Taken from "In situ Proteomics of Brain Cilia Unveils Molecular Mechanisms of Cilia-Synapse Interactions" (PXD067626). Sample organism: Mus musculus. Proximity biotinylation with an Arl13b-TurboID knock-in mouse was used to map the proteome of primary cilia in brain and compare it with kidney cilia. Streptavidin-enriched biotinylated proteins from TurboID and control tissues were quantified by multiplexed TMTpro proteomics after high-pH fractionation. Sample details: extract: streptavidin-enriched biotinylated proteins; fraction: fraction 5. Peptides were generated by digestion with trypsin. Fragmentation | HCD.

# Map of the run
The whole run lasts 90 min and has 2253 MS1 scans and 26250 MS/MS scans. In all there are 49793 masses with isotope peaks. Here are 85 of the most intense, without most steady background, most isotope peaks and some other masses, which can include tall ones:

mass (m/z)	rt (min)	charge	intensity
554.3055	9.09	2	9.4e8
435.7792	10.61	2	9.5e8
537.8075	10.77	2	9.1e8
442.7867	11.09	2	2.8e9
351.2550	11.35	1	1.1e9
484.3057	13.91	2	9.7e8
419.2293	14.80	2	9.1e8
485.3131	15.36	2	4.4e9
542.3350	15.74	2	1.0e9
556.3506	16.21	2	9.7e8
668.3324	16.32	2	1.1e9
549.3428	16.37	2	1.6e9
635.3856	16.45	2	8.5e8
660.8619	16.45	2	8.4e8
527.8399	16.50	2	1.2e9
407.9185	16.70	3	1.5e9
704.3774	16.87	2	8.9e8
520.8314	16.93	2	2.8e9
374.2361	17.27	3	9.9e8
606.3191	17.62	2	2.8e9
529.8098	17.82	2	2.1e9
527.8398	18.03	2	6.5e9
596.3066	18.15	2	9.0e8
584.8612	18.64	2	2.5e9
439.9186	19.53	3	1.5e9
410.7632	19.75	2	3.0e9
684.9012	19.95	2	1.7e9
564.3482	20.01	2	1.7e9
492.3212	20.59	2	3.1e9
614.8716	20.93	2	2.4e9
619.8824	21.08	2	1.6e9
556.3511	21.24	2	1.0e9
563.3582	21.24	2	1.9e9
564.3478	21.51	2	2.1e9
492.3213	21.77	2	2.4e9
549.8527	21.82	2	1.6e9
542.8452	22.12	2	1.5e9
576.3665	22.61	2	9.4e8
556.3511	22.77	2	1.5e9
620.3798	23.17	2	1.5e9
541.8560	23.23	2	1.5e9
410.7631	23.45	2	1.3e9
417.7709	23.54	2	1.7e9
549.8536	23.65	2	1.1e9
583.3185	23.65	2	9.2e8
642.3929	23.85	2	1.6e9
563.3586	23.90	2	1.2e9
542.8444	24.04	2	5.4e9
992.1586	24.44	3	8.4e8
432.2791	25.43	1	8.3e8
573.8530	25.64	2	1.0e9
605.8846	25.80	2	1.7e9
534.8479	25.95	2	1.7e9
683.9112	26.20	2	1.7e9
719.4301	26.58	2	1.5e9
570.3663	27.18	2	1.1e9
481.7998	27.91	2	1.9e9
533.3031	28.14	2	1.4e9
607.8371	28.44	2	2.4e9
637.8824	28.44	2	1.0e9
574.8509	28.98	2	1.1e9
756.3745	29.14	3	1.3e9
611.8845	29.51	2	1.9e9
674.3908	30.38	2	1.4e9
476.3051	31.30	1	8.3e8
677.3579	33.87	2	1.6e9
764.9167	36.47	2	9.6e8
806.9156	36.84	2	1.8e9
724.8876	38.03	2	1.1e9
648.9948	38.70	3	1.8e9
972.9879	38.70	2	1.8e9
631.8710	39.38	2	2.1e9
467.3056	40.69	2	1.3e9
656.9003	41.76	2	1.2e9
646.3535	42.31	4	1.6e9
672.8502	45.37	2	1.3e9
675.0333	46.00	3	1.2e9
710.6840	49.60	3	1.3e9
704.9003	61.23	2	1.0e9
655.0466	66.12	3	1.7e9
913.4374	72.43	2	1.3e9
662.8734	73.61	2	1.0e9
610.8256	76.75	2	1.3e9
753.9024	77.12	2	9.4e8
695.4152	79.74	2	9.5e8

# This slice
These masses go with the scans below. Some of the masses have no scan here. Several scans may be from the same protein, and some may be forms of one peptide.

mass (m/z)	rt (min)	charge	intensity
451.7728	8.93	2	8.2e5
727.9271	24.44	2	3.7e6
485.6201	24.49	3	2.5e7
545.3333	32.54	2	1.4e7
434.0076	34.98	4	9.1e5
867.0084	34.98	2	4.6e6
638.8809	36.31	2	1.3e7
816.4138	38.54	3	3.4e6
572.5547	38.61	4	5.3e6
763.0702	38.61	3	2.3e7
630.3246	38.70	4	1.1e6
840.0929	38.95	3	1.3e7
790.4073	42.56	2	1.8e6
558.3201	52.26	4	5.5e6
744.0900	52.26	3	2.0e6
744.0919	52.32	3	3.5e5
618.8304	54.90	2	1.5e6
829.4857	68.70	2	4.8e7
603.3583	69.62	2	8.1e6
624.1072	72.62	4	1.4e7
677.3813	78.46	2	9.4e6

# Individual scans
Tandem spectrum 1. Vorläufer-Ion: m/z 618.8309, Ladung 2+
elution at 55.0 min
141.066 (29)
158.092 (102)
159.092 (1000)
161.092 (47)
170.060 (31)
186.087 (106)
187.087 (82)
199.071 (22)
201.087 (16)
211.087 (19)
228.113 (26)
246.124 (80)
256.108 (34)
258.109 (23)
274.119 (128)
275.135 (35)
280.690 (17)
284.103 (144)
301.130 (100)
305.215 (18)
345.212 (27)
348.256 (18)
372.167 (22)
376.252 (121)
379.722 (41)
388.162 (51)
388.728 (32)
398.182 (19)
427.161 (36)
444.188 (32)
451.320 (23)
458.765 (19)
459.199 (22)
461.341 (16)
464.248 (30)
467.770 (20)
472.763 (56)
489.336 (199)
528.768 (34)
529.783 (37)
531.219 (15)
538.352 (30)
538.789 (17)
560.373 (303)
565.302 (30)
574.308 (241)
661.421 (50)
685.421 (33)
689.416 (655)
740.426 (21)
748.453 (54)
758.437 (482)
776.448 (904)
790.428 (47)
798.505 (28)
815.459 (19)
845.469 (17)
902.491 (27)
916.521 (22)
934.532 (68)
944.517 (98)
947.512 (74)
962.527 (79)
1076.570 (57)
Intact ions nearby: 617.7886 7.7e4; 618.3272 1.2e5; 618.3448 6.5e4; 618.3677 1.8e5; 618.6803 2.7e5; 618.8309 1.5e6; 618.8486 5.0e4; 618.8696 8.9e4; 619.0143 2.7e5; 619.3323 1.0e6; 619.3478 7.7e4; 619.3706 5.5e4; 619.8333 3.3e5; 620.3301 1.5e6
What each peak is: y_2 +AA at 161.092 | y_3 +N at 275.135 | b_1 +[TMTpro]-A at 376.252 | b_2 +L at 489.336 | b_3 +A at 560.373 | b_4 +E at 689.416 | b_5 +S at 776.448 | b_6 +W at 962.527 | b_7 +N at 1076.570 | y_3-17 at 258.109 | y_4-17 at 444.188 | y_5-17 at 531.219 | b_5-18 at 758.437 | b_6-18 at 944.517 | a_1 at 348.256 | a_2 at 461.341 | a_4 at 661.421 | a_5 at 748.453 | a_6 at 934.532 | internal NA-28 at 158.092 | internal NA at 186.087 | internal AE at 201.087 | internal SW-28 at 246.124 | internal SW-18 at 256.108 | internal SW at 274.119 | internal WN at 301.130 | internal WNA at 372.167 | internal SWN at 388.162 | internal SWNA at 459.199 | W immonium at 159.092 | whole tag at 305.215
Peptide call: [TMTpro]-ALAESWNAA (prob. 99%)

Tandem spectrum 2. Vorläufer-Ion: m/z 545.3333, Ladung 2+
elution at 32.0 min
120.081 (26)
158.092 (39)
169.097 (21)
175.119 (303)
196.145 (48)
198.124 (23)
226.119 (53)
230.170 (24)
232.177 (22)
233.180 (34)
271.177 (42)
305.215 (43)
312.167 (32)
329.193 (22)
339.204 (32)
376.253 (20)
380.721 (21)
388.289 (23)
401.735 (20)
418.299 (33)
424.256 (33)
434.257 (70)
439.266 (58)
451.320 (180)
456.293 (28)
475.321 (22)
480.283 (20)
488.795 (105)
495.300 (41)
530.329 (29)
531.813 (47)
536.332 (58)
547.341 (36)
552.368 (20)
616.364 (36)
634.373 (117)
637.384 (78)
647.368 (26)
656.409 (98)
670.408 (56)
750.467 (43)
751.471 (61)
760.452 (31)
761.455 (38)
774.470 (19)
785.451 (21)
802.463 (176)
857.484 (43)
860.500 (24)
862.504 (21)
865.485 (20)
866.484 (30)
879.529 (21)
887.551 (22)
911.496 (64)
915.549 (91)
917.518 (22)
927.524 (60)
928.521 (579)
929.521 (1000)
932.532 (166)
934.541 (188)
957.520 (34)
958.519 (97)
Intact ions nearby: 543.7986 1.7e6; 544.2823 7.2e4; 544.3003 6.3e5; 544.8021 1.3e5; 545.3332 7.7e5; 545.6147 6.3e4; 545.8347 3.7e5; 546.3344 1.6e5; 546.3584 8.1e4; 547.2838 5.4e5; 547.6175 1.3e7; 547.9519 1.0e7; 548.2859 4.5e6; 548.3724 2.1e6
What each peak is: y_1 +R at 175.119 | y_4 +PAL at 456.293 | y_6 +LS at 656.409 | b_1 +[TMTpro]-E at 434.257 | b_2 +L at 547.341 | b_3 +S at 634.373 | b_5 +PA at 802.463 | b_6 +L at 915.549 | y_1-17 at 158.092 | y_2-17 at 271.177 | y_4-17 at 439.266 | b_3-18 at 616.364 | a_5 at 774.470 | a_6 at 887.551 | precursor-18(2+) at 536.332 | whole tag at 305.215
Peptide call: [TMTpro]-ELSPALR (prob. 90%)

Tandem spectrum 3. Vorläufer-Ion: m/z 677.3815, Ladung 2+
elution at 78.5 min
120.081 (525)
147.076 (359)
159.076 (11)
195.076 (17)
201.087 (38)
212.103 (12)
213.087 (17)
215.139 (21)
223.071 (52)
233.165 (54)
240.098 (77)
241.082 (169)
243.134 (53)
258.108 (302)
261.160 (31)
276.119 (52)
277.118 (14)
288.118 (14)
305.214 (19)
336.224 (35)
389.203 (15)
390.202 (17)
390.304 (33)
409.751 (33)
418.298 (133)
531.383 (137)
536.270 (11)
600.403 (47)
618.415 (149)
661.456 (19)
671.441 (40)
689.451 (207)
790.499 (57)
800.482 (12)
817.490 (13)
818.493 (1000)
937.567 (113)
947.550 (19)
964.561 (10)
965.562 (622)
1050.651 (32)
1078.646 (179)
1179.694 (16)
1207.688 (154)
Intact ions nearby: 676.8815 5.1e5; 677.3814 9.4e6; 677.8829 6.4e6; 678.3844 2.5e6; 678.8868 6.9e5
What each peak is: y_1 +Q at 147.076 | y_2 +E at 276.119 | y_3 +L at 389.203 | y_4 +F at 536.270 | b_1 +[TMTpro]-L at 418.298 | b_2 +L at 531.383 | b_3 +S at 618.415 | b_4 +A at 689.451 | b_5 +E at 818.493 | b_6 +F at 965.562 | b_7 +L at 1078.646 | b_8 +E at 1207.688 | y_2-18 at 258.108 | b_3-18 at 600.403 | b_4-18 at 671.441 | b_5-18 at 800.482 | b_6-18 at 947.550 | a_1 at 390.304 | a_4 at 661.456 | a_5 at 790.499 | a_6 at 937.567 | a_7 at 1050.651 | a_8 at 1179.694 | internal SA at 159.076 | internal AE at 201.087 | internal LE-28 at 215.139 | internal FL-28 at 233.165 | internal LE at 243.134 | internal FL at 261.160 | internal EF at 277.118 | internal SAE at 288.118 | internal EFL at 390.202 | F immonium at 120.081 | whole tag at 305.214
Peptide call: [TMTpro]-LLSAEFLEQ (prob. 99%)

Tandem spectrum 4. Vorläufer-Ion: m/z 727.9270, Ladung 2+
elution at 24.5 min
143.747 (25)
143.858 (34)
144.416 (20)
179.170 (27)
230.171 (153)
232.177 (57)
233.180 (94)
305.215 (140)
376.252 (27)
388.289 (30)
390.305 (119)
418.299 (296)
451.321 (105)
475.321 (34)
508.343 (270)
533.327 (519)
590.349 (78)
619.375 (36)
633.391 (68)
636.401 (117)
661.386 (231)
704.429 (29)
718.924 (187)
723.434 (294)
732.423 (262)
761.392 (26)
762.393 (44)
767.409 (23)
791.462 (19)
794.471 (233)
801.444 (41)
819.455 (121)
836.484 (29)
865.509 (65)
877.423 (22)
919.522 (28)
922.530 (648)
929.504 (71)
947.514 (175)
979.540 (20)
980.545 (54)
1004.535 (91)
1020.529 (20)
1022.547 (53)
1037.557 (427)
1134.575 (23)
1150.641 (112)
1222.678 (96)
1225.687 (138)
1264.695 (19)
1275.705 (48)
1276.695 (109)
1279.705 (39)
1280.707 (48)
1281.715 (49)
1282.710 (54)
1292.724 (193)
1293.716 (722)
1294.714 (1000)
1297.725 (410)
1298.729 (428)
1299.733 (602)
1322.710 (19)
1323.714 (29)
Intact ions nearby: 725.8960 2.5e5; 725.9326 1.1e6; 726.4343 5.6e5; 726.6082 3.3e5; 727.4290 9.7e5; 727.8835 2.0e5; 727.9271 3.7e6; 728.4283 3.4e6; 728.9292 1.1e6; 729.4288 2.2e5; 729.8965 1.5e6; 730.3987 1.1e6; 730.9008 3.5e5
What each peak is: y_1 +K[TMTpro] at 451.321 | y_2 +G at 508.343 | y_3 +Q at 636.401 | y_4 +S at 723.434 | y_5 +A at 794.471 | y_6 +A at 865.509 | y_7 +G at 922.530 | y_8 +D at 1037.557 | b_1 +[TMTpro]-I at 418.299 | b_2 +D at 533.327 | b_3 +G at 590.349 | b_4 +A at 661.386 | b_5 +A at 732.423 | b_6 +S at 819.455 | b_7 +Q at 947.514 | b_8 +G at 1004.535 | y_3-17 at 619.375 | y_8-17 at 1020.529 | b_6-18 at 801.444 | b_7-18 at 929.504 | a_1 at 390.305 | a_4 at 633.391 | a_5 at 704.429 | a_6 at 791.462 | a_7 at 919.522 | precursor-18(2+) at 718.924 | whole tag at 305.215
Peptide call: [TMTpro]-IDGAASQGK[TMTpro] (prob. 99%)

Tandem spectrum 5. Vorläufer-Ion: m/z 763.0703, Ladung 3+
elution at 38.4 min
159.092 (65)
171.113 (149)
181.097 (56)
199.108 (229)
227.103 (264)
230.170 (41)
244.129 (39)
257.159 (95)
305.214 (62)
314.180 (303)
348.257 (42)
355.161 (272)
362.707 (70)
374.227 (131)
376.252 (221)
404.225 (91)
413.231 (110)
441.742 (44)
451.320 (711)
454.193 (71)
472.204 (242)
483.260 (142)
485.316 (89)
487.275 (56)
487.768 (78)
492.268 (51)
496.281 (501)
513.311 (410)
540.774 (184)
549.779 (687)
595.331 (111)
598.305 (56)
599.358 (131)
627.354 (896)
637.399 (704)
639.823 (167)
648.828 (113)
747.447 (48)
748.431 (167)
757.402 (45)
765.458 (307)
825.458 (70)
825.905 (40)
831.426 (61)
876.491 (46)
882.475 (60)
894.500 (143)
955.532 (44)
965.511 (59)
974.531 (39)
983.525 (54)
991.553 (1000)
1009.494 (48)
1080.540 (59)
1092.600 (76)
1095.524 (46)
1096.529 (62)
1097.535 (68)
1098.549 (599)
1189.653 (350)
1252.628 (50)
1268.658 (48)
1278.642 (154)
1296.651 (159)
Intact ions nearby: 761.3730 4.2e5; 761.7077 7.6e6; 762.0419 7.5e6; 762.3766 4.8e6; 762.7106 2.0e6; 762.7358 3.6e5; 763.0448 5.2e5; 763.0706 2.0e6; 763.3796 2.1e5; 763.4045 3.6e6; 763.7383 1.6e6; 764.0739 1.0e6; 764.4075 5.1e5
What each peak is: y_1 +K[TMTpro] at 451.320 | y_2 +W at 637.399 | y_3 +Q at 765.458 | y_4 +E at 894.500 | y_5 +P at 991.553 | y_5(2+) at 496.281 | y_6 +T at 1092.600 | y_7 +P at 1189.653 | y_7(2+) at 595.331 | b_1 +[TMTpro]-A at 376.252 | b_2 +H at 513.311 | b_2(2+) at 257.159 | b_3 +N at 627.354 | b_3(2+) at 314.180 | b_4(2+) +P at 362.707 | b_5 +T at 825.458 | b_5(2+) at 413.231 | b_6 +G at 882.475 | b_6(2+) at 441.742 | b_7 +T at 983.525 | b_7(2+) at 492.268 | b_8 +D at 1098.549 | b_8(2+) at 549.779 | b_9(2+) +P at 598.305 | b_10 +T at 1296.651 | b_10(2+) at 648.828 | b_13(2+) +PEQ at 825.905 | y_3-18 at 747.447 | y_3-17 at 748.431 | y_4-18 at 876.491 | y_5-17 at 974.531 | y_5-18(2+) at 487.275 | y_5-17(2+) at 487.768 | b_5-18(2+) at 404.225 | b_7-18 at 965.511 | b_7-18(2+) at 483.260 | b_8-18 at 1080.540 | b_8-18(2+) at 540.774 | b_10-18 at 1278.642 | b_10-18(2+) at 639.823 | a_1 at 348.257 | a_2 at 485.316 | a_3 at 599.358 | a_7 at 955.532 | a_10 at 1268.658 | precursor-17(3+) at 757.402 | internal PT-28 at 171.113 | internal PT-18 at 181.097 | internal PT at 199.108 | internal PE at 227.103 | internal PEQ at 355.161 | internal PTGTD at 472.204 | W immonium at 159.092 | whole tag at 305.214
Peptide call: [TMTpro]-AHNPTGTDPTPEQWK[TMTpro] (prob. 99%)

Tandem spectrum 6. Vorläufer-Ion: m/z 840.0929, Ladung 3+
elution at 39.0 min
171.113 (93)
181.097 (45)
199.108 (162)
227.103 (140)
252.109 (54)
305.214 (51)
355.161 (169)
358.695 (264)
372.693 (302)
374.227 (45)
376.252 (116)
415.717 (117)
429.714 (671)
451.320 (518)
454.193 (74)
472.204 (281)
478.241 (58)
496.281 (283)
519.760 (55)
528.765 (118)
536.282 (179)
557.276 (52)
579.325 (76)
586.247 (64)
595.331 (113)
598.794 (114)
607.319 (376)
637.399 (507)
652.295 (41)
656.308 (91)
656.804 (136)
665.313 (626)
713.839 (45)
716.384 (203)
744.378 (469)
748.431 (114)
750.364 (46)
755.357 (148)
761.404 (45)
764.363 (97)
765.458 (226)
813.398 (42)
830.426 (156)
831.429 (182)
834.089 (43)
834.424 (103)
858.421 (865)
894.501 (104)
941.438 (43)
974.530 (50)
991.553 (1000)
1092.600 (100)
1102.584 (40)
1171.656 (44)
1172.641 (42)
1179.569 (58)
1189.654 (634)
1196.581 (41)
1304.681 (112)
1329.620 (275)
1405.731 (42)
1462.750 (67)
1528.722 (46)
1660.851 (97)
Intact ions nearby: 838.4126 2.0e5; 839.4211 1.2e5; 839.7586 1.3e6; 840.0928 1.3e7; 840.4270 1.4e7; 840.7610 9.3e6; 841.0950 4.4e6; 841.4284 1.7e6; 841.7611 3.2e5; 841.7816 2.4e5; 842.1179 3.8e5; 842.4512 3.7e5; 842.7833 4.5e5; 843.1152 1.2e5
Compared with scan 5, the neutral mass is about 231.07 Da heavier. The peaks in common include that scan's y_2, y_3, y_4, y_5, y_5(2+), y_6, y_7 and y_7(2+). Shifted by that mass, divided by the ion's charge: scan 5's b_2 to 744.378 (b_4 here), b_2(2+) to 372.693 (b_4(2+) here), b_3 to 858.421 (b_5 here), b_3(2+) to 429.714 (b_5(2+) here), b_4(2+) to 478.241 (b_6(2+) here).
What each peak is: y_1 +K[TMTpro] at 451.320 | y_2 +W at 637.399 | y_3 +Q at 765.458 | y_4 +E at 894.501 | y_5 +P at 991.553 | y_5(2+) at 496.281 | y_6 +T at 1092.600 | y_7 +P at 1189.654 | y_7(2+) at 595.331 | y_8 +D at 1304.681 | y_9 +T at 1405.731 | y_10 +G at 1462.750 | y_12 +PT at 1660.851 | b_1 +[TMTpro]-A at 376.252 | b_2 +C[Carbamidomethyl] at 536.282 | b_3 +A at 607.319 | b_4 +H at 744.378 | b_4(2+) at 372.693 | b_5 +N at 858.421 | b_5(2+) at 429.714 | b_6(2+) +P at 478.241 | b_7(2+) +T at 528.765 | b_8(2+) +G at 557.276 | b_10 +TD at 1329.620 | b_10(2+) at 665.313 | b_11(2+) +P at 713.839 | b_12(2+) +T at 764.363 | b_15(2+) +PEQ at 941.438 | y_3-17 at 748.431 | y_5-17 at 974.530 | b_7-18(2+) at 519.760 | b_9-18 at 1196.581 | b_9-18(2+) at 598.794 | b_10-18(2+) at 656.308 | b_10-17(2+) at 656.804 | b_12-18(2+) at 755.357 | a_3 at 579.325 | a_4 at 716.384 | a_5 at 830.426 | precursor-18(3+) at 834.089 | precursor-17(3+) at 834.424 | internal PT-28 at 171.113 | internal PT-18 at 181.097 | internal PT at 199.108 | internal PE at 227.103 | internal HN at 252.109 | internal PEQ at 355.161 | internal PTGTD at 472.204 | whole tag at 305.214
Peptide call: [TMTpro]-AC[Carbamidomethyl]AHNPTGTDPTPEQWK[TMTpro] (prob. 99%)

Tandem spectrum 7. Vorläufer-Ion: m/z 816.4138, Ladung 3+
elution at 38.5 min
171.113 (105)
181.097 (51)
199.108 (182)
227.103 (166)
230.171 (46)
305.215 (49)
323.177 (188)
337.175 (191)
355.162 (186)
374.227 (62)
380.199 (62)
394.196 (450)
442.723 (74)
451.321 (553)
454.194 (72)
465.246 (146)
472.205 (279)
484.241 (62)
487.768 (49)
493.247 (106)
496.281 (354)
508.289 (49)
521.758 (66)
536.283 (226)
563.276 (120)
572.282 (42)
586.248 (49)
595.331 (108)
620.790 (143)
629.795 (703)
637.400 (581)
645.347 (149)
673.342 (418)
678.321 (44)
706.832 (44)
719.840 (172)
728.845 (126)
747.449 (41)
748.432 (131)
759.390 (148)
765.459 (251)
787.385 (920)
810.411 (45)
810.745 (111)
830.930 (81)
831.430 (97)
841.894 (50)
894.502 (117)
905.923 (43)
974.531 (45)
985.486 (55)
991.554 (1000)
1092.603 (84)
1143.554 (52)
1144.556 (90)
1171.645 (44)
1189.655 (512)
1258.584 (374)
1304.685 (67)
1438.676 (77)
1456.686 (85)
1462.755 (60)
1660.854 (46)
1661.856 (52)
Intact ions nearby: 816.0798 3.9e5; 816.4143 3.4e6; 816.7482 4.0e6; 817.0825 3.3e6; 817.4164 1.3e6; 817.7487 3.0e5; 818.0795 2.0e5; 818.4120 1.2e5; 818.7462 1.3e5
Against scan 6, the neutral mass is about 71.04 Da lighter. Recurring here: that scan's y_5, y_5(2+), y_6, y_7, y_7(2+), y_8, y_10 and y_12. Shifted by that mass, divided by the ion's charge: that scan's b_2 to 465.246 (b_1 here), b_3 to 536.283 (b_2 here), b_4 to 673.342 (b_3 here), b_4(2+) to 337.175 (b_3(2+) here), b_5 to 787.385 (b_4 here).
What each peak is: y_1 +K[TMTpro] at 451.321 | y_2 +W at 637.400 | y_3 +Q at 765.459 | y_4 +E at 894.502 | y_5 +P at 991.554 | y_5(2+) at 496.281 | y_6 +T at 1092.603 | y_7 +P at 1189.655 | y_7(2+) at 595.331 | y_8 +D at 1304.685 | y_10 +GT at 1462.755 | y_12 +PT at 1660.854 | y_12(2+) at 830.930 | b_1 +[TMTpro]-C[Carbamidomethyl] at 465.246 | b_2 +A at 536.283 | b_3 +H at 673.342 | b_3(2+) at 337.175 | b_4 +N at 787.385 | b_4(2+) at 394.196 | b_5(2+) +P at 442.723 | b_6 +T at 985.486 | b_6(2+) at 493.247 | b_7(2+) +G at 521.758 | b_8 +T at 1143.554 | b_8(2+) at 572.282 | b_9 +D at 1258.584 | b_9(2+) at 629.795 | b_10(2+) +P at 678.321 | b_11 +T at 1456.686 | b_11(2+) at 728.845 | b_13(2+) +PE at 841.894 | b_14(2+) +Q at 905.923 | y_3-18 at 747.449 | y_3-17 at 748.432 | y_5-17 at 974.531 | y_5-17(2+) at 487.768 | y_7-18 at 1171.645 | b_6-18(2+) at 484.241 | b_8-18(2+) at 563.276 | b_9-18(2+) at 620.790 | b_11-18 at 1438.676 | b_11-18(2+) at 719.840 | a_2 at 508.289 | a_3 at 645.347 | a_4 at 759.390 | precursor-18(3+) at 810.411 | precursor-17(3+) at 810.745 | internal PT-28 at 171.113 | internal PT-18 at 181.097 | internal PT at 199.108 | internal PE at 227.103 | internal PEQ at 355.162 | internal PTGTD at 472.205 | whole tag at 305.215 | y_12(2+) isotope at 831.430 | y_12 isotope at 1661.856
Peptide call: [TMTpro]-C[Carbamidomethyl]AHNPTGTDPTPEQWK[TMTpro] (prob. 99%)

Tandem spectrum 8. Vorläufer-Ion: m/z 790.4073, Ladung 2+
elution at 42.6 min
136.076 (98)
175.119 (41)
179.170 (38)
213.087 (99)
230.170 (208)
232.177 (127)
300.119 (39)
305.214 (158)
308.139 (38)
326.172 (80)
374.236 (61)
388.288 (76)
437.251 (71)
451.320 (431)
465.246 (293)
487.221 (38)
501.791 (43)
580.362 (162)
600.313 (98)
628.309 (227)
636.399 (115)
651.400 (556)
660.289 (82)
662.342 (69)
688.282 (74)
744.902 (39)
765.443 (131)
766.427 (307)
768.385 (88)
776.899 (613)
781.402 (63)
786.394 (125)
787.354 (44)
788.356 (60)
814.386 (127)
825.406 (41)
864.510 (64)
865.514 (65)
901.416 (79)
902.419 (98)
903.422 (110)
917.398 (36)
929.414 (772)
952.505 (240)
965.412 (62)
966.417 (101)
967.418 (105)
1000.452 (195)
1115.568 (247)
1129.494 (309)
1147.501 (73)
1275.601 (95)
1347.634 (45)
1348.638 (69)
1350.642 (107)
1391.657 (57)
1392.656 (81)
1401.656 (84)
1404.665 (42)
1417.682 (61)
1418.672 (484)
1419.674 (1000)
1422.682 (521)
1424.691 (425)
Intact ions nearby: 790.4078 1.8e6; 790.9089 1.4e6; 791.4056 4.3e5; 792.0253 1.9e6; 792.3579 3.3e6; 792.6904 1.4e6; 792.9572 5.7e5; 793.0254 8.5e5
What each peak is: y_1 +K[TMTpro] at 451.320 | y_2 +E at 580.362 | y_3 +A at 651.400 | y_4 +D at 766.427 | y_5 +W at 952.505 | y_6 +Y at 1115.568 | b_1 +[TMTpro]-C[Carbamidomethyl] at 465.246 | b_2 +Y at 628.309 | b_3 +W at 814.386 | b_4 +D at 929.414 | b_5 +A at 1000.452 | b_6 +E at 1129.494 | a_1 at 437.251 | a_2 at 600.313 | a_3 at 786.394 | a_4 at 901.416 | precursor-18(2+) at 781.402 | Y immonium at 136.076 | whole tag at 305.214
Peptide call: [TMTpro]-C[Carbamidomethyl]YWDAEK[TMTpro] (prob. 99%)

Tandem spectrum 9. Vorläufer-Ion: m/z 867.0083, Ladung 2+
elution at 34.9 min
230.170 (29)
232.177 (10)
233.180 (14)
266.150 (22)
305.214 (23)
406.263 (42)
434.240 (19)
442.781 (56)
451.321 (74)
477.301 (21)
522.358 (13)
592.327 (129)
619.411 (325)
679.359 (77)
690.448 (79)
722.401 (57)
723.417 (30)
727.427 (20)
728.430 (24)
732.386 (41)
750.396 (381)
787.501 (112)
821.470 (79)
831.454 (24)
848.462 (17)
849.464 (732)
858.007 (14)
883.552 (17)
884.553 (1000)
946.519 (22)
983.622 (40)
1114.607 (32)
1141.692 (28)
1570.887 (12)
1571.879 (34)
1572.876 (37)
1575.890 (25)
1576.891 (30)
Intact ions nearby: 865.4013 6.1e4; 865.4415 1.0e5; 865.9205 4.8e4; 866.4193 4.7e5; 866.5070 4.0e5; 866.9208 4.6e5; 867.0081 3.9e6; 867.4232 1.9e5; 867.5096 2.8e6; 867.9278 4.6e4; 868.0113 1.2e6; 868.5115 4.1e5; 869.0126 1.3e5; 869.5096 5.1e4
What each peak is: y_1 +K[TMTpro] at 451.321 | y_2 +A at 522.358 | y_3 +P at 619.411 | y_4 +A at 690.448 | y_5 +P at 787.501 | y_6 +P at 884.553 | y_6(2+) at 442.781 | y_7 +V at 983.622 | y_9 +SA at 1141.692 | b_1 +[TMTpro]-T at 406.263 | b_2 +A at 477.301 | b_3 +D at 592.327 | b_4 +S at 679.359 | b_5 +A at 750.396 | b_6 +V at 849.464 | b_7 +P at 946.519 | b_9 +PA at 1114.607 | b_5-18 at 732.386 | b_6-18 at 831.454 | a_5 at 722.401 | a_6 at 821.470 | precursor-18(2+) at 858.007 | internal PPA at 266.150 | internal PPAPA at 434.240 | whole tag at 305.214
Peptide call: [TMTpro]-TADSAVPPAPAK[TMTpro] (prob. 99%)

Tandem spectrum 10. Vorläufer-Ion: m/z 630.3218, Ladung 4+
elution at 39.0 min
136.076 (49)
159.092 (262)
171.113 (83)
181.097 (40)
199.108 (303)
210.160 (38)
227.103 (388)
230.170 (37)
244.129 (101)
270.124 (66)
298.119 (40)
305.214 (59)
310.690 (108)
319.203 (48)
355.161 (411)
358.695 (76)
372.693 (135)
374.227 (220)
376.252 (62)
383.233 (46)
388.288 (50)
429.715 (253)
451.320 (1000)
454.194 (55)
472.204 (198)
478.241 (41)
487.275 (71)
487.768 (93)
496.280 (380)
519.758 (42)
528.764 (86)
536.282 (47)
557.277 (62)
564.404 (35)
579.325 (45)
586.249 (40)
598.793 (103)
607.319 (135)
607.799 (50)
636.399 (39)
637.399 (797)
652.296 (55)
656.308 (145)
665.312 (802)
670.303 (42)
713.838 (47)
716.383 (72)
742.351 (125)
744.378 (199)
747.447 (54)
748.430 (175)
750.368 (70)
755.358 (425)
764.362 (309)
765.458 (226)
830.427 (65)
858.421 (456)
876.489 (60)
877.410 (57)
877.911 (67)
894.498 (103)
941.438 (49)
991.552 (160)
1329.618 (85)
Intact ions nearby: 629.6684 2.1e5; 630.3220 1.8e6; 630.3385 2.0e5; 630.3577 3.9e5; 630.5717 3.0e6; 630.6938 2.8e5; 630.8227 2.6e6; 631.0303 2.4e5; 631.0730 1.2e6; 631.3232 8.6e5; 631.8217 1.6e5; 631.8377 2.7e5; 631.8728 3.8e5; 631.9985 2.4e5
Same neutral mass as scan 6, at another charge and at about the same time. Recurring here: scan 6's b_12(2+), b_15(2+), y_1, y_2, y_3, y_4, y_5 and y_5(2+).
What each peak is: y_1 +K[TMTpro] at 451.320 | y_2 +W at 637.399 | y_2(2+) at 319.203 | y_3 +Q at 765.458 | y_3(2+) at 383.233 | y_4 +E at 894.498 | y_5 +P at 991.552 | y_5(2+) at 496.280 | b_1 +[TMTpro]-A at 376.252 | b_2 +C[Carbamidomethyl] at 536.282 | b_3 +A at 607.319 | b_4 +H at 744.378 | b_4(2+) at 372.693 | b_5 +N at 858.421 | b_5(2+) at 429.715 | b_6(2+) +P at 478.241 | b_7(2+) +T at 528.764 | b_8(2+) +G at 557.277 | b_9(2+) +T at 607.799 | b_10 +D at 1329.618 | b_10(2+) at 665.312 | b_11(2+) +P at 713.838 | b_12(2+) +T at 764.362 | b_14(2+) +PE at 877.410 | b_15(2+) +Q at 941.438 | y_2-17(2+) at 310.690 | y_3-18 at 747.447 | y_3-17 at 748.430 | y_4-18 at 876.489 | y_5-18(2+) at 487.275 | y_5-17(2+) at 487.768 | b_7-18(2+) at 519.758 | b_9-18(2+) at 598.793 | b_10-18(2+) at 656.308 | b_12-18(2+) at 755.358 | a_3 at 579.325 | a_4 at 716.383 | a_5 at 830.427 | internal PT-28 at 171.113 | internal PT-18 at 181.097 | internal PT at 199.108 | internal PE at 227.103 | internal PEQ at 355.161 | internal PTGTD at 472.204 | W immonium at 159.092 | whole tag at 305.214 | b_14(2+) isotope at 877.911
Peptide call: [TMTpro]-AC[Carbamidomethyl]AHNPTGTDPTPEQWK[TMTpro] (prob. 99%)

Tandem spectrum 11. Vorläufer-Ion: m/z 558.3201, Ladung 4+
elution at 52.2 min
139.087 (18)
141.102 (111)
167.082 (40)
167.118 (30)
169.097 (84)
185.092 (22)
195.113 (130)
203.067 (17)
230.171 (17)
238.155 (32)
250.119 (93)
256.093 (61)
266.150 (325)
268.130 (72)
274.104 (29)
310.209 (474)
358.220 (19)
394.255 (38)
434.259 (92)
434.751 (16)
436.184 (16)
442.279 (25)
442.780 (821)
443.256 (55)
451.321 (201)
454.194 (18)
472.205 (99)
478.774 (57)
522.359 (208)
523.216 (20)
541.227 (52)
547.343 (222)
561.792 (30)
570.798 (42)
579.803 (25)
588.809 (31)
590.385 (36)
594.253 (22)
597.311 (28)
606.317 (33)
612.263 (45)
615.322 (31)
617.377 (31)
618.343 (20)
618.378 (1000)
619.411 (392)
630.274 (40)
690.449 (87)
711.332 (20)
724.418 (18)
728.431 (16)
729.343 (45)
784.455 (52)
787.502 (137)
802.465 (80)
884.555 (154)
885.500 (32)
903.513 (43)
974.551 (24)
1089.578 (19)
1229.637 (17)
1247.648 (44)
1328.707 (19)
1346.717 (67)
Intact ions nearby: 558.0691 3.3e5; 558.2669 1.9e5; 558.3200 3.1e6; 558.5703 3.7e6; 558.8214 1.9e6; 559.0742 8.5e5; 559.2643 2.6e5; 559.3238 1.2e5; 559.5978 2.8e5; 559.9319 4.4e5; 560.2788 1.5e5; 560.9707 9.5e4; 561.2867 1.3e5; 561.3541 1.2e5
Relative to scan 9, this peptide measures about 497.25 Da heavier. The peaks in common include scan 9's y_1, y_2, y_3, y_4, y_5, y_6 and y_6(2+). Shifted by that mass: scan 9's b_1 to 903.513 (b_6 here), b_2 to 974.551 (b_7 here), b_3 to 1089.578 (b_8 here), b_5 to 1247.648 (b_10 here), b_6 to 1346.717 (b_11 here).
What each peak is: y_1 +K[TMTpro] at 451.321 | y_2 +A at 522.359 | y_3 +P at 619.411 | y_3(2+) at 310.209 | y_4 +A at 690.449 | y_5 +P at 787.502 | y_5(2+) at 394.255 | y_6 +P at 884.555 | y_6(2+) at 442.780 | b_1 +[TMTpro]-E at 434.259 | b_2 +L at 547.343 | b_3 +A at 618.378 | b_5 +PS at 802.465 | b_6 +T at 903.513 | b_7 +A at 974.551 | b_8 +D at 1089.578 | b_10 +SA at 1247.648 | b_11 +V at 1346.717 | b_5-18 at 784.455 | b_6-18 at 885.500 | b_10-18 at 1229.637 | b_11-18 at 1328.707 | a_3 at 590.385 | internal AP-28 at 141.102 | internal PS-18 at 167.082 | internal PP-28 at 167.118 | internal AP at 169.097 | internal PS at 185.092 | internal PP at 195.113 | internal DS at 203.067 | internal ADS-18 at 256.093 | internal PPA at 266.150 | internal ADS at 274.104 | internal PSTAD at 472.205
Peptide call: [TMTpro]-ELAPSTADSAVPPAPAK[TMTpro] (prob. 99%)

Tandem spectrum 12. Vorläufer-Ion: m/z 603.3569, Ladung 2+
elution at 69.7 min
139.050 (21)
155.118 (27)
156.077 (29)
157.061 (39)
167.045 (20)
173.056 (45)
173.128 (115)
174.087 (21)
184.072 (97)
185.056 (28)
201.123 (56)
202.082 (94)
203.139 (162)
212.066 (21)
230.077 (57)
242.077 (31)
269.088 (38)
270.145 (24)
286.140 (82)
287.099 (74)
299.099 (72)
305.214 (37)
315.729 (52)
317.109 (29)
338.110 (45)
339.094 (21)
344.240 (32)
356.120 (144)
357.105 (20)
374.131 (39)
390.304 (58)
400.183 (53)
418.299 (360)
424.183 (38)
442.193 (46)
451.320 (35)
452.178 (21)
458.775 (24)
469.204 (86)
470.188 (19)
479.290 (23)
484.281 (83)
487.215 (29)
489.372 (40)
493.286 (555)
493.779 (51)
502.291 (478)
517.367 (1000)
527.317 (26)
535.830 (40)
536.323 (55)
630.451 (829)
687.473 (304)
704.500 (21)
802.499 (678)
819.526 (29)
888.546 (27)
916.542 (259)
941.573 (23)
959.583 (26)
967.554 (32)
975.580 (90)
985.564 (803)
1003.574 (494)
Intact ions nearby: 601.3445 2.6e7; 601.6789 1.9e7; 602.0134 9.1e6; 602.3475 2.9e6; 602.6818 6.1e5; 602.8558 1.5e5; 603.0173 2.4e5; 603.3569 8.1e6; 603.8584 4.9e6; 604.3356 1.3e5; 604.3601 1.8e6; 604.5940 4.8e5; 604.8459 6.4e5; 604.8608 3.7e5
What each peak is: y_2 +LA at 203.139 | b_1 +[TMTpro]-L at 418.299 | b_2 +V at 517.367 | b_3 +L at 630.451 | b_4 +G at 687.473 | b_5 +D at 802.499 | b_6 +N at 916.542 | b_7 +S at 1003.574 | b_7-18 at 985.564 | a_1 at 390.304 | a_2 at 489.372 | a_6 at 888.546 | a_7 at 975.580 | internal GD at 173.056 | internal SL-28 at 173.128 | internal NS-28 at 174.087 | internal NS-18 at 184.072 | internal SL at 201.123 | internal NS at 202.082 | internal DN at 230.077 | internal LGD at 286.140 | internal GDN at 287.099 | internal DNS-18 at 299.099 | internal DNS at 317.109 | internal GDNS at 374.131 | internal LGDN at 400.183 | whole tag at 305.214
Peptide call: [TMTpro]-LVLGDNSLA (prob. 99%)

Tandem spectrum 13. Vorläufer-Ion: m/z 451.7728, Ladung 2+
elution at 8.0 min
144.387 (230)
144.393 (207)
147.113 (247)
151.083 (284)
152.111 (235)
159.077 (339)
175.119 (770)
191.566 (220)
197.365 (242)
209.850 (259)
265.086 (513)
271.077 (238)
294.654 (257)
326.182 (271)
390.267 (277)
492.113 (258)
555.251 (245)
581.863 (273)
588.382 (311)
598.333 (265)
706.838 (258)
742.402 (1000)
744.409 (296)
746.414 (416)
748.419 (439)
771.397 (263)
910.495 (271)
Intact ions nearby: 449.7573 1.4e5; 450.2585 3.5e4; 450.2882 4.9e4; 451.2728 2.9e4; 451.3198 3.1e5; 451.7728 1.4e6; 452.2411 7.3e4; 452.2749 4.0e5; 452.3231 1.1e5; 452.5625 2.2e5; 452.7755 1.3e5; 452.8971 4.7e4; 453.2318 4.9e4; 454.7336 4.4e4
What each peak is: no assignments
Peptide call: unassigned

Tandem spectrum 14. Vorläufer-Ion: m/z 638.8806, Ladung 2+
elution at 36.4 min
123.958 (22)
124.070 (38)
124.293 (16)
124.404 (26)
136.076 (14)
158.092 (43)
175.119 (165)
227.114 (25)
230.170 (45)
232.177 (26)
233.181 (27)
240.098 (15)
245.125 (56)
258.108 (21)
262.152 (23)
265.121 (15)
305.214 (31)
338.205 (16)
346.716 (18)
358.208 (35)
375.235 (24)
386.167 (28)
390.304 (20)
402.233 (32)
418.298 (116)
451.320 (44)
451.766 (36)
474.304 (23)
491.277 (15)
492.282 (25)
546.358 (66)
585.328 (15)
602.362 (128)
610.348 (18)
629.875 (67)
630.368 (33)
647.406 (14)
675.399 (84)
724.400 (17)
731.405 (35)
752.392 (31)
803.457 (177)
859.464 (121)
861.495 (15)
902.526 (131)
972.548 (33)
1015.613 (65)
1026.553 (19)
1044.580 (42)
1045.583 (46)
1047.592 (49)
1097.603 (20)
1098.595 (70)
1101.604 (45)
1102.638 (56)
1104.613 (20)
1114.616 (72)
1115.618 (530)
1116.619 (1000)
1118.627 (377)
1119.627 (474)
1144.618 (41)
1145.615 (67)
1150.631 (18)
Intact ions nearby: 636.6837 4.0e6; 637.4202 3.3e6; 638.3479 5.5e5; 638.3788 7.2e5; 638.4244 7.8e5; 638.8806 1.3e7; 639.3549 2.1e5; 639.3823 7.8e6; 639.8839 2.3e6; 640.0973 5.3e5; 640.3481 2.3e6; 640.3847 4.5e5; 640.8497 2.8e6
What each peak is: y_1 +R at 175.119 | y_2 +S at 262.152 | y_3 +L at 375.235 | y_4 +V at 474.304 | y_5 +Q at 602.362 | y_6 +E at 731.405 | y_7 +Q at 859.464 | b_1 +[TMTpro]-L at 418.298 | b_2 +Q at 546.358 | b_3 +E at 675.399 | b_4 +Q at 803.457 | b_5 +V at 902.526 | b_6 +L at 1015.613 | b_7 +S at 1102.638 | y_1-17 at 158.092 | y_2-17 at 245.125 | y_3-17 at 358.208 | a_1 at 390.304 | a_3 at 647.406 | precursor-18(2+) at 629.875 | precursor-17(2+) at 630.368 | internal QEQ at 386.167 | whole tag at 305.214
Peptide call: [TMTpro]-LQEQVLSR (prob. 99%)

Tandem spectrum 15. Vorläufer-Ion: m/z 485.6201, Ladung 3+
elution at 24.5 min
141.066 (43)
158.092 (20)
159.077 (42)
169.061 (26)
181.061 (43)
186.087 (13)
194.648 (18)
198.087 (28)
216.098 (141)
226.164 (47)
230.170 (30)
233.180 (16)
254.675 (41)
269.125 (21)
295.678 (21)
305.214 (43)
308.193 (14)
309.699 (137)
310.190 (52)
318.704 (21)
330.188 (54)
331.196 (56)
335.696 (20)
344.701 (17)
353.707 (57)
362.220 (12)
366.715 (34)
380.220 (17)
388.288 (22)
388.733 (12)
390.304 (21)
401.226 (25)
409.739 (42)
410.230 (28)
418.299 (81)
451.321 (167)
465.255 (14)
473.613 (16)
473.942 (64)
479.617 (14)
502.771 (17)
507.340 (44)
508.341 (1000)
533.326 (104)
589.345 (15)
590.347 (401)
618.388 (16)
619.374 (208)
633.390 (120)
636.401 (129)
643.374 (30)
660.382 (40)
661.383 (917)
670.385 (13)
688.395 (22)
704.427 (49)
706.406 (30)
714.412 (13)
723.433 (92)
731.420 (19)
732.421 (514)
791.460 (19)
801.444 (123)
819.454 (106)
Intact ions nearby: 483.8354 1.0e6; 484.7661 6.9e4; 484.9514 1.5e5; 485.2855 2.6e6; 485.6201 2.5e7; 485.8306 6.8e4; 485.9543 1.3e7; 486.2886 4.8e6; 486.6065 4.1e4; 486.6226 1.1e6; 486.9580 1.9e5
The same neutral mass as scan 4, at another charge and at about the same time. The peaks in common include scan 4's b_3, b_4, b_5, b_6, y_1, y_2, y_3 and y_4.
What each peak is: y_1 +K[TMTpro] at 451.321 | y_1(2+) at 226.164 | y_2 +G at 508.341 | y_2(2+) at 254.675 | y_3 +Q at 636.401 | y_3(2+) at 318.704 | y_4 +S at 723.433 | y_4(2+) at 362.220 | b_1 +[TMTpro]-I at 418.299 | b_2 +D at 533.326 | b_3 +G at 590.347 | b_4 +A at 661.383 | b_5 +A at 732.421 | b_6 +S at 819.454 | y_3-18 at 618.388 | y_3-17 at 619.374 | y_3-17(2+) at 310.190 | y_4-17 at 706.406 | y_4-17(2+) at 353.707 | y_5-18(2+) at 388.733 | b_4-18 at 643.374 | b_5-18 at 714.412 | b_6-18 at 801.444 | a_1 at 390.304 | a_4 at 633.390 | a_5 at 704.427 | a_6 at 791.460 | precursor-18(3+) at 479.617 | internal AS-18 at 141.066 | internal QG-28 at 158.092 | internal AS at 159.077 | internal QG at 186.087 | internal SQ-18 at 198.087 | internal SQ at 216.098 | whole tag at 305.214
Peptide call: [TMTpro]-IDGAASQGK[TMTpro] (prob. 99%)

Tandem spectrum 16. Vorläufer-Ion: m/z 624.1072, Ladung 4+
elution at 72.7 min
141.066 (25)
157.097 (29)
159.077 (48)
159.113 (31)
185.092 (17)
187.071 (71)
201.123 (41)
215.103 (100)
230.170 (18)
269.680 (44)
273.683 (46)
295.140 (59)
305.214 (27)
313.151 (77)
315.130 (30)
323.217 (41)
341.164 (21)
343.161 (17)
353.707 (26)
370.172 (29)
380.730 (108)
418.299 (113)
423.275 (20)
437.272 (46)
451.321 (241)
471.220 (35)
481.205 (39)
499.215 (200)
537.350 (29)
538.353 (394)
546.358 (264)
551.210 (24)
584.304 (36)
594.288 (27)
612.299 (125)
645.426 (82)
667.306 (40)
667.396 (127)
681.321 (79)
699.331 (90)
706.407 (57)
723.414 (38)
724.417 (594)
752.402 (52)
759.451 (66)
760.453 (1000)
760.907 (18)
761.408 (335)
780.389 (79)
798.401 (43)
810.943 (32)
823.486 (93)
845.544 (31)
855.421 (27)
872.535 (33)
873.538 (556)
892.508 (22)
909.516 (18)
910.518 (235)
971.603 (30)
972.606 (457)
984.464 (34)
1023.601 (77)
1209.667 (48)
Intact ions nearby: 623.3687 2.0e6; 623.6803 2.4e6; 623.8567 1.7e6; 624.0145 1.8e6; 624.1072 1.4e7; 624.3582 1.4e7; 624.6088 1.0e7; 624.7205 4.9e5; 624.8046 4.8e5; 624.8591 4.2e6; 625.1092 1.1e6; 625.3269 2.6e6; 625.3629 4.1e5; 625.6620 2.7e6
What each peak is: y_1 +K[TMTpro] at 451.321 | y_2 +S at 538.353 | y_2(2+) at 269.680 | y_3 +E at 667.396 | y_4 +G at 724.417 | y_5 +V at 823.486 | y_6 +S at 910.518 | y_7 +I at 1023.601 | y_9 +GE at 1209.667 | y_12(2+) +PSQ at 761.408 | y_13(2+) +V at 810.943 | b_1 +[TMTpro]-L at 418.299 | b_2 +Q at 546.358 | b_3 +V at 645.426 | b_4 +D at 760.453 | b_5 +I at 873.538 | b_6 +V at 972.606 | y_4-18 at 706.407 | y_4-18(2+) at 353.707 | y_6-18 at 892.508 | y_12-18(2+) at 752.402 | a_5 at 845.544 | internal VG at 157.097 | internal GE-28 at 159.077 | internal PS at 185.092 | internal GE at 187.071 | internal IS at 201.123 | internal VD at 215.103 | internal PSQ-18 at 295.140 | internal PSQ at 313.151 | internal QGE at 315.130 | internal QVD at 343.161 | internal PSQG at 370.172 | internal PSQGE at 499.215 | internal PSQGEI at 612.299 | whole tag at 305.214
Peptide call: [TMTpro]-LQVDIVPSQGEISVGESK[TMTpro] (prob. 99%)

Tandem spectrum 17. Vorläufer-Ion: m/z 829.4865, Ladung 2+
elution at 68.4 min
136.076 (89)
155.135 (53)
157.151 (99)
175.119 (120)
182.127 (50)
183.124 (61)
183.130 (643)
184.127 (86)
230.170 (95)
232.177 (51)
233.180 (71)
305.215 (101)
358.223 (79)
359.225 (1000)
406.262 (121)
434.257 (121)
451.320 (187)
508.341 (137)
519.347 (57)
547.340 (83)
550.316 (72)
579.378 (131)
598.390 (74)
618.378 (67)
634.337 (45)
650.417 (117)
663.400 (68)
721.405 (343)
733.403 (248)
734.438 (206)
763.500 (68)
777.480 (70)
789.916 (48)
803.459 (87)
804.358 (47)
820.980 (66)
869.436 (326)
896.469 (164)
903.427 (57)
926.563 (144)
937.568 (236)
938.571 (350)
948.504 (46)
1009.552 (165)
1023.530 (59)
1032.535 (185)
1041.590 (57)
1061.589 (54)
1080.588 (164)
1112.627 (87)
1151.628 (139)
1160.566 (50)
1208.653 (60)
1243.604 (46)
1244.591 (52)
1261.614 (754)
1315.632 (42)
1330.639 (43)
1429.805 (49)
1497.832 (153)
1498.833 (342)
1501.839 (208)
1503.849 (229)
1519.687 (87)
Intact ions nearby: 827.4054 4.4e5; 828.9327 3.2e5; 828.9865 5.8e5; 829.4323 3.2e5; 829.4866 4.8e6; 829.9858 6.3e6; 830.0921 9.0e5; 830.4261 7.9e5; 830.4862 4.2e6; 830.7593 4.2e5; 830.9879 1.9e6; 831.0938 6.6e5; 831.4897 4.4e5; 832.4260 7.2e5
What each peak is: y_1 +K[TMTpro] at 451.320 | y_2 +F at 598.390 | y_5 +PEL at 937.568 | b_1 +[TMTpro]-T at 406.262 | b_2 +L at 519.347 | b_4 +SD at 721.405 | precursor-17(2+) at 820.980 | whole tag at 305.215
Peptide call: [TMTpro]-TLSDPELFK[TMTpro] (prob. 65%); anything else (prob. 35%)

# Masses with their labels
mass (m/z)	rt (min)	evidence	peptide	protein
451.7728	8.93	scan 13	unknown	-
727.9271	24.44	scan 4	[TMTpro]-IDGAASQGK[TMTpro]	Rheb
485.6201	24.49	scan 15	[TMTpro]-IDGAASQGK[TMTpro]	Rheb
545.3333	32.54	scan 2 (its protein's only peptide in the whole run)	[TMTpro]-ELSPALR	Mdn1 (rests on one peptide)
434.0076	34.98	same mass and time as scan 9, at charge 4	[TMTpro]-TADSAVPPAPAK[TMTpro]	a variant or close relative of Ncam1
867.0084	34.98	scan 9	[TMTpro]-TADSAVPPAPAK[TMTpro]	a variant or close relative of Ncam1
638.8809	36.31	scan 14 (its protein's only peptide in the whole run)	[TMTpro]-LQEQVLSR	Mrpl28 (rests on one peptide)
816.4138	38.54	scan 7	[TMTpro]-C[Carbamidomethyl]AHNPTGTDPTPEQWK[TMTpro]	Got1
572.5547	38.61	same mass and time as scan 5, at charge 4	[TMTpro]-AHNPTGTDPTPEQWK[TMTpro]	Got1
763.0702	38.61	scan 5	[TMTpro]-AHNPTGTDPTPEQWK[TMTpro]	Got1
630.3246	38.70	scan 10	[TMTpro]-AC[Carbamidomethyl]AHNPTGTDPTPEQWK[TMTpro]	Got1
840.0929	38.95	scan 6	[TMTpro]-AC[Carbamidomethyl]AHNPTGTDPTPEQWK[TMTpro]	Got1
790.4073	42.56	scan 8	[TMTpro]-C[Carbamidomethyl]YWDAEK[TMTpro]	Got1
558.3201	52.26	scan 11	[TMTpro]-ELAPSTADSAVPPAPAK[TMTpro]	a variant or close relative of Ncam1
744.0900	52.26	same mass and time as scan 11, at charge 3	[TMTpro]-ELAPSTADSAVPPAPAK[TMTpro]	a variant or close relative of Ncam1
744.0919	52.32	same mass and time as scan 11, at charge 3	[TMTpro]-ELAPSTADSAVPPAPAK[TMTpro]	a variant or close relative of Ncam1
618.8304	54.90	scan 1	[TMTpro]-ALAESWNAA	Rheb
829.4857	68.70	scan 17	[TMTpro]-TLSDPELFK[TMTpro] (uncertain)	Got1, if the peptide is right
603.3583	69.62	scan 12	[TMTpro]-LVLGDNSLA	Got1
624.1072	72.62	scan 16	[TMTpro]-LQVDIVPSQGEISVGESK[TMTpro]	Ncam1
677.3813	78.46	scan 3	[TMTpro]-LLSAEFLEQ	Cab39

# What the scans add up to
- Scans 1, 4 and 15: 2 peptides of GTP-binding protein Rheb (Rheb, Q921J2). These scans cover residues 136-144 and 170-178 of its 184 residues.
- Scans 5, 6, 7, 8, 10 and 12: 5 peptides of Aspartate aminotransferase, cytoplasmic (Got1, P05201). These scans cover residues 87-95, 160-166 and 191-207 of its 413 residues. Scan 17 may belong here too.
- Scans 9, 11 and 16: 3 peptides of Neural cell adhesion molecule 1 (Ncam1, P13595) or of its close relatives.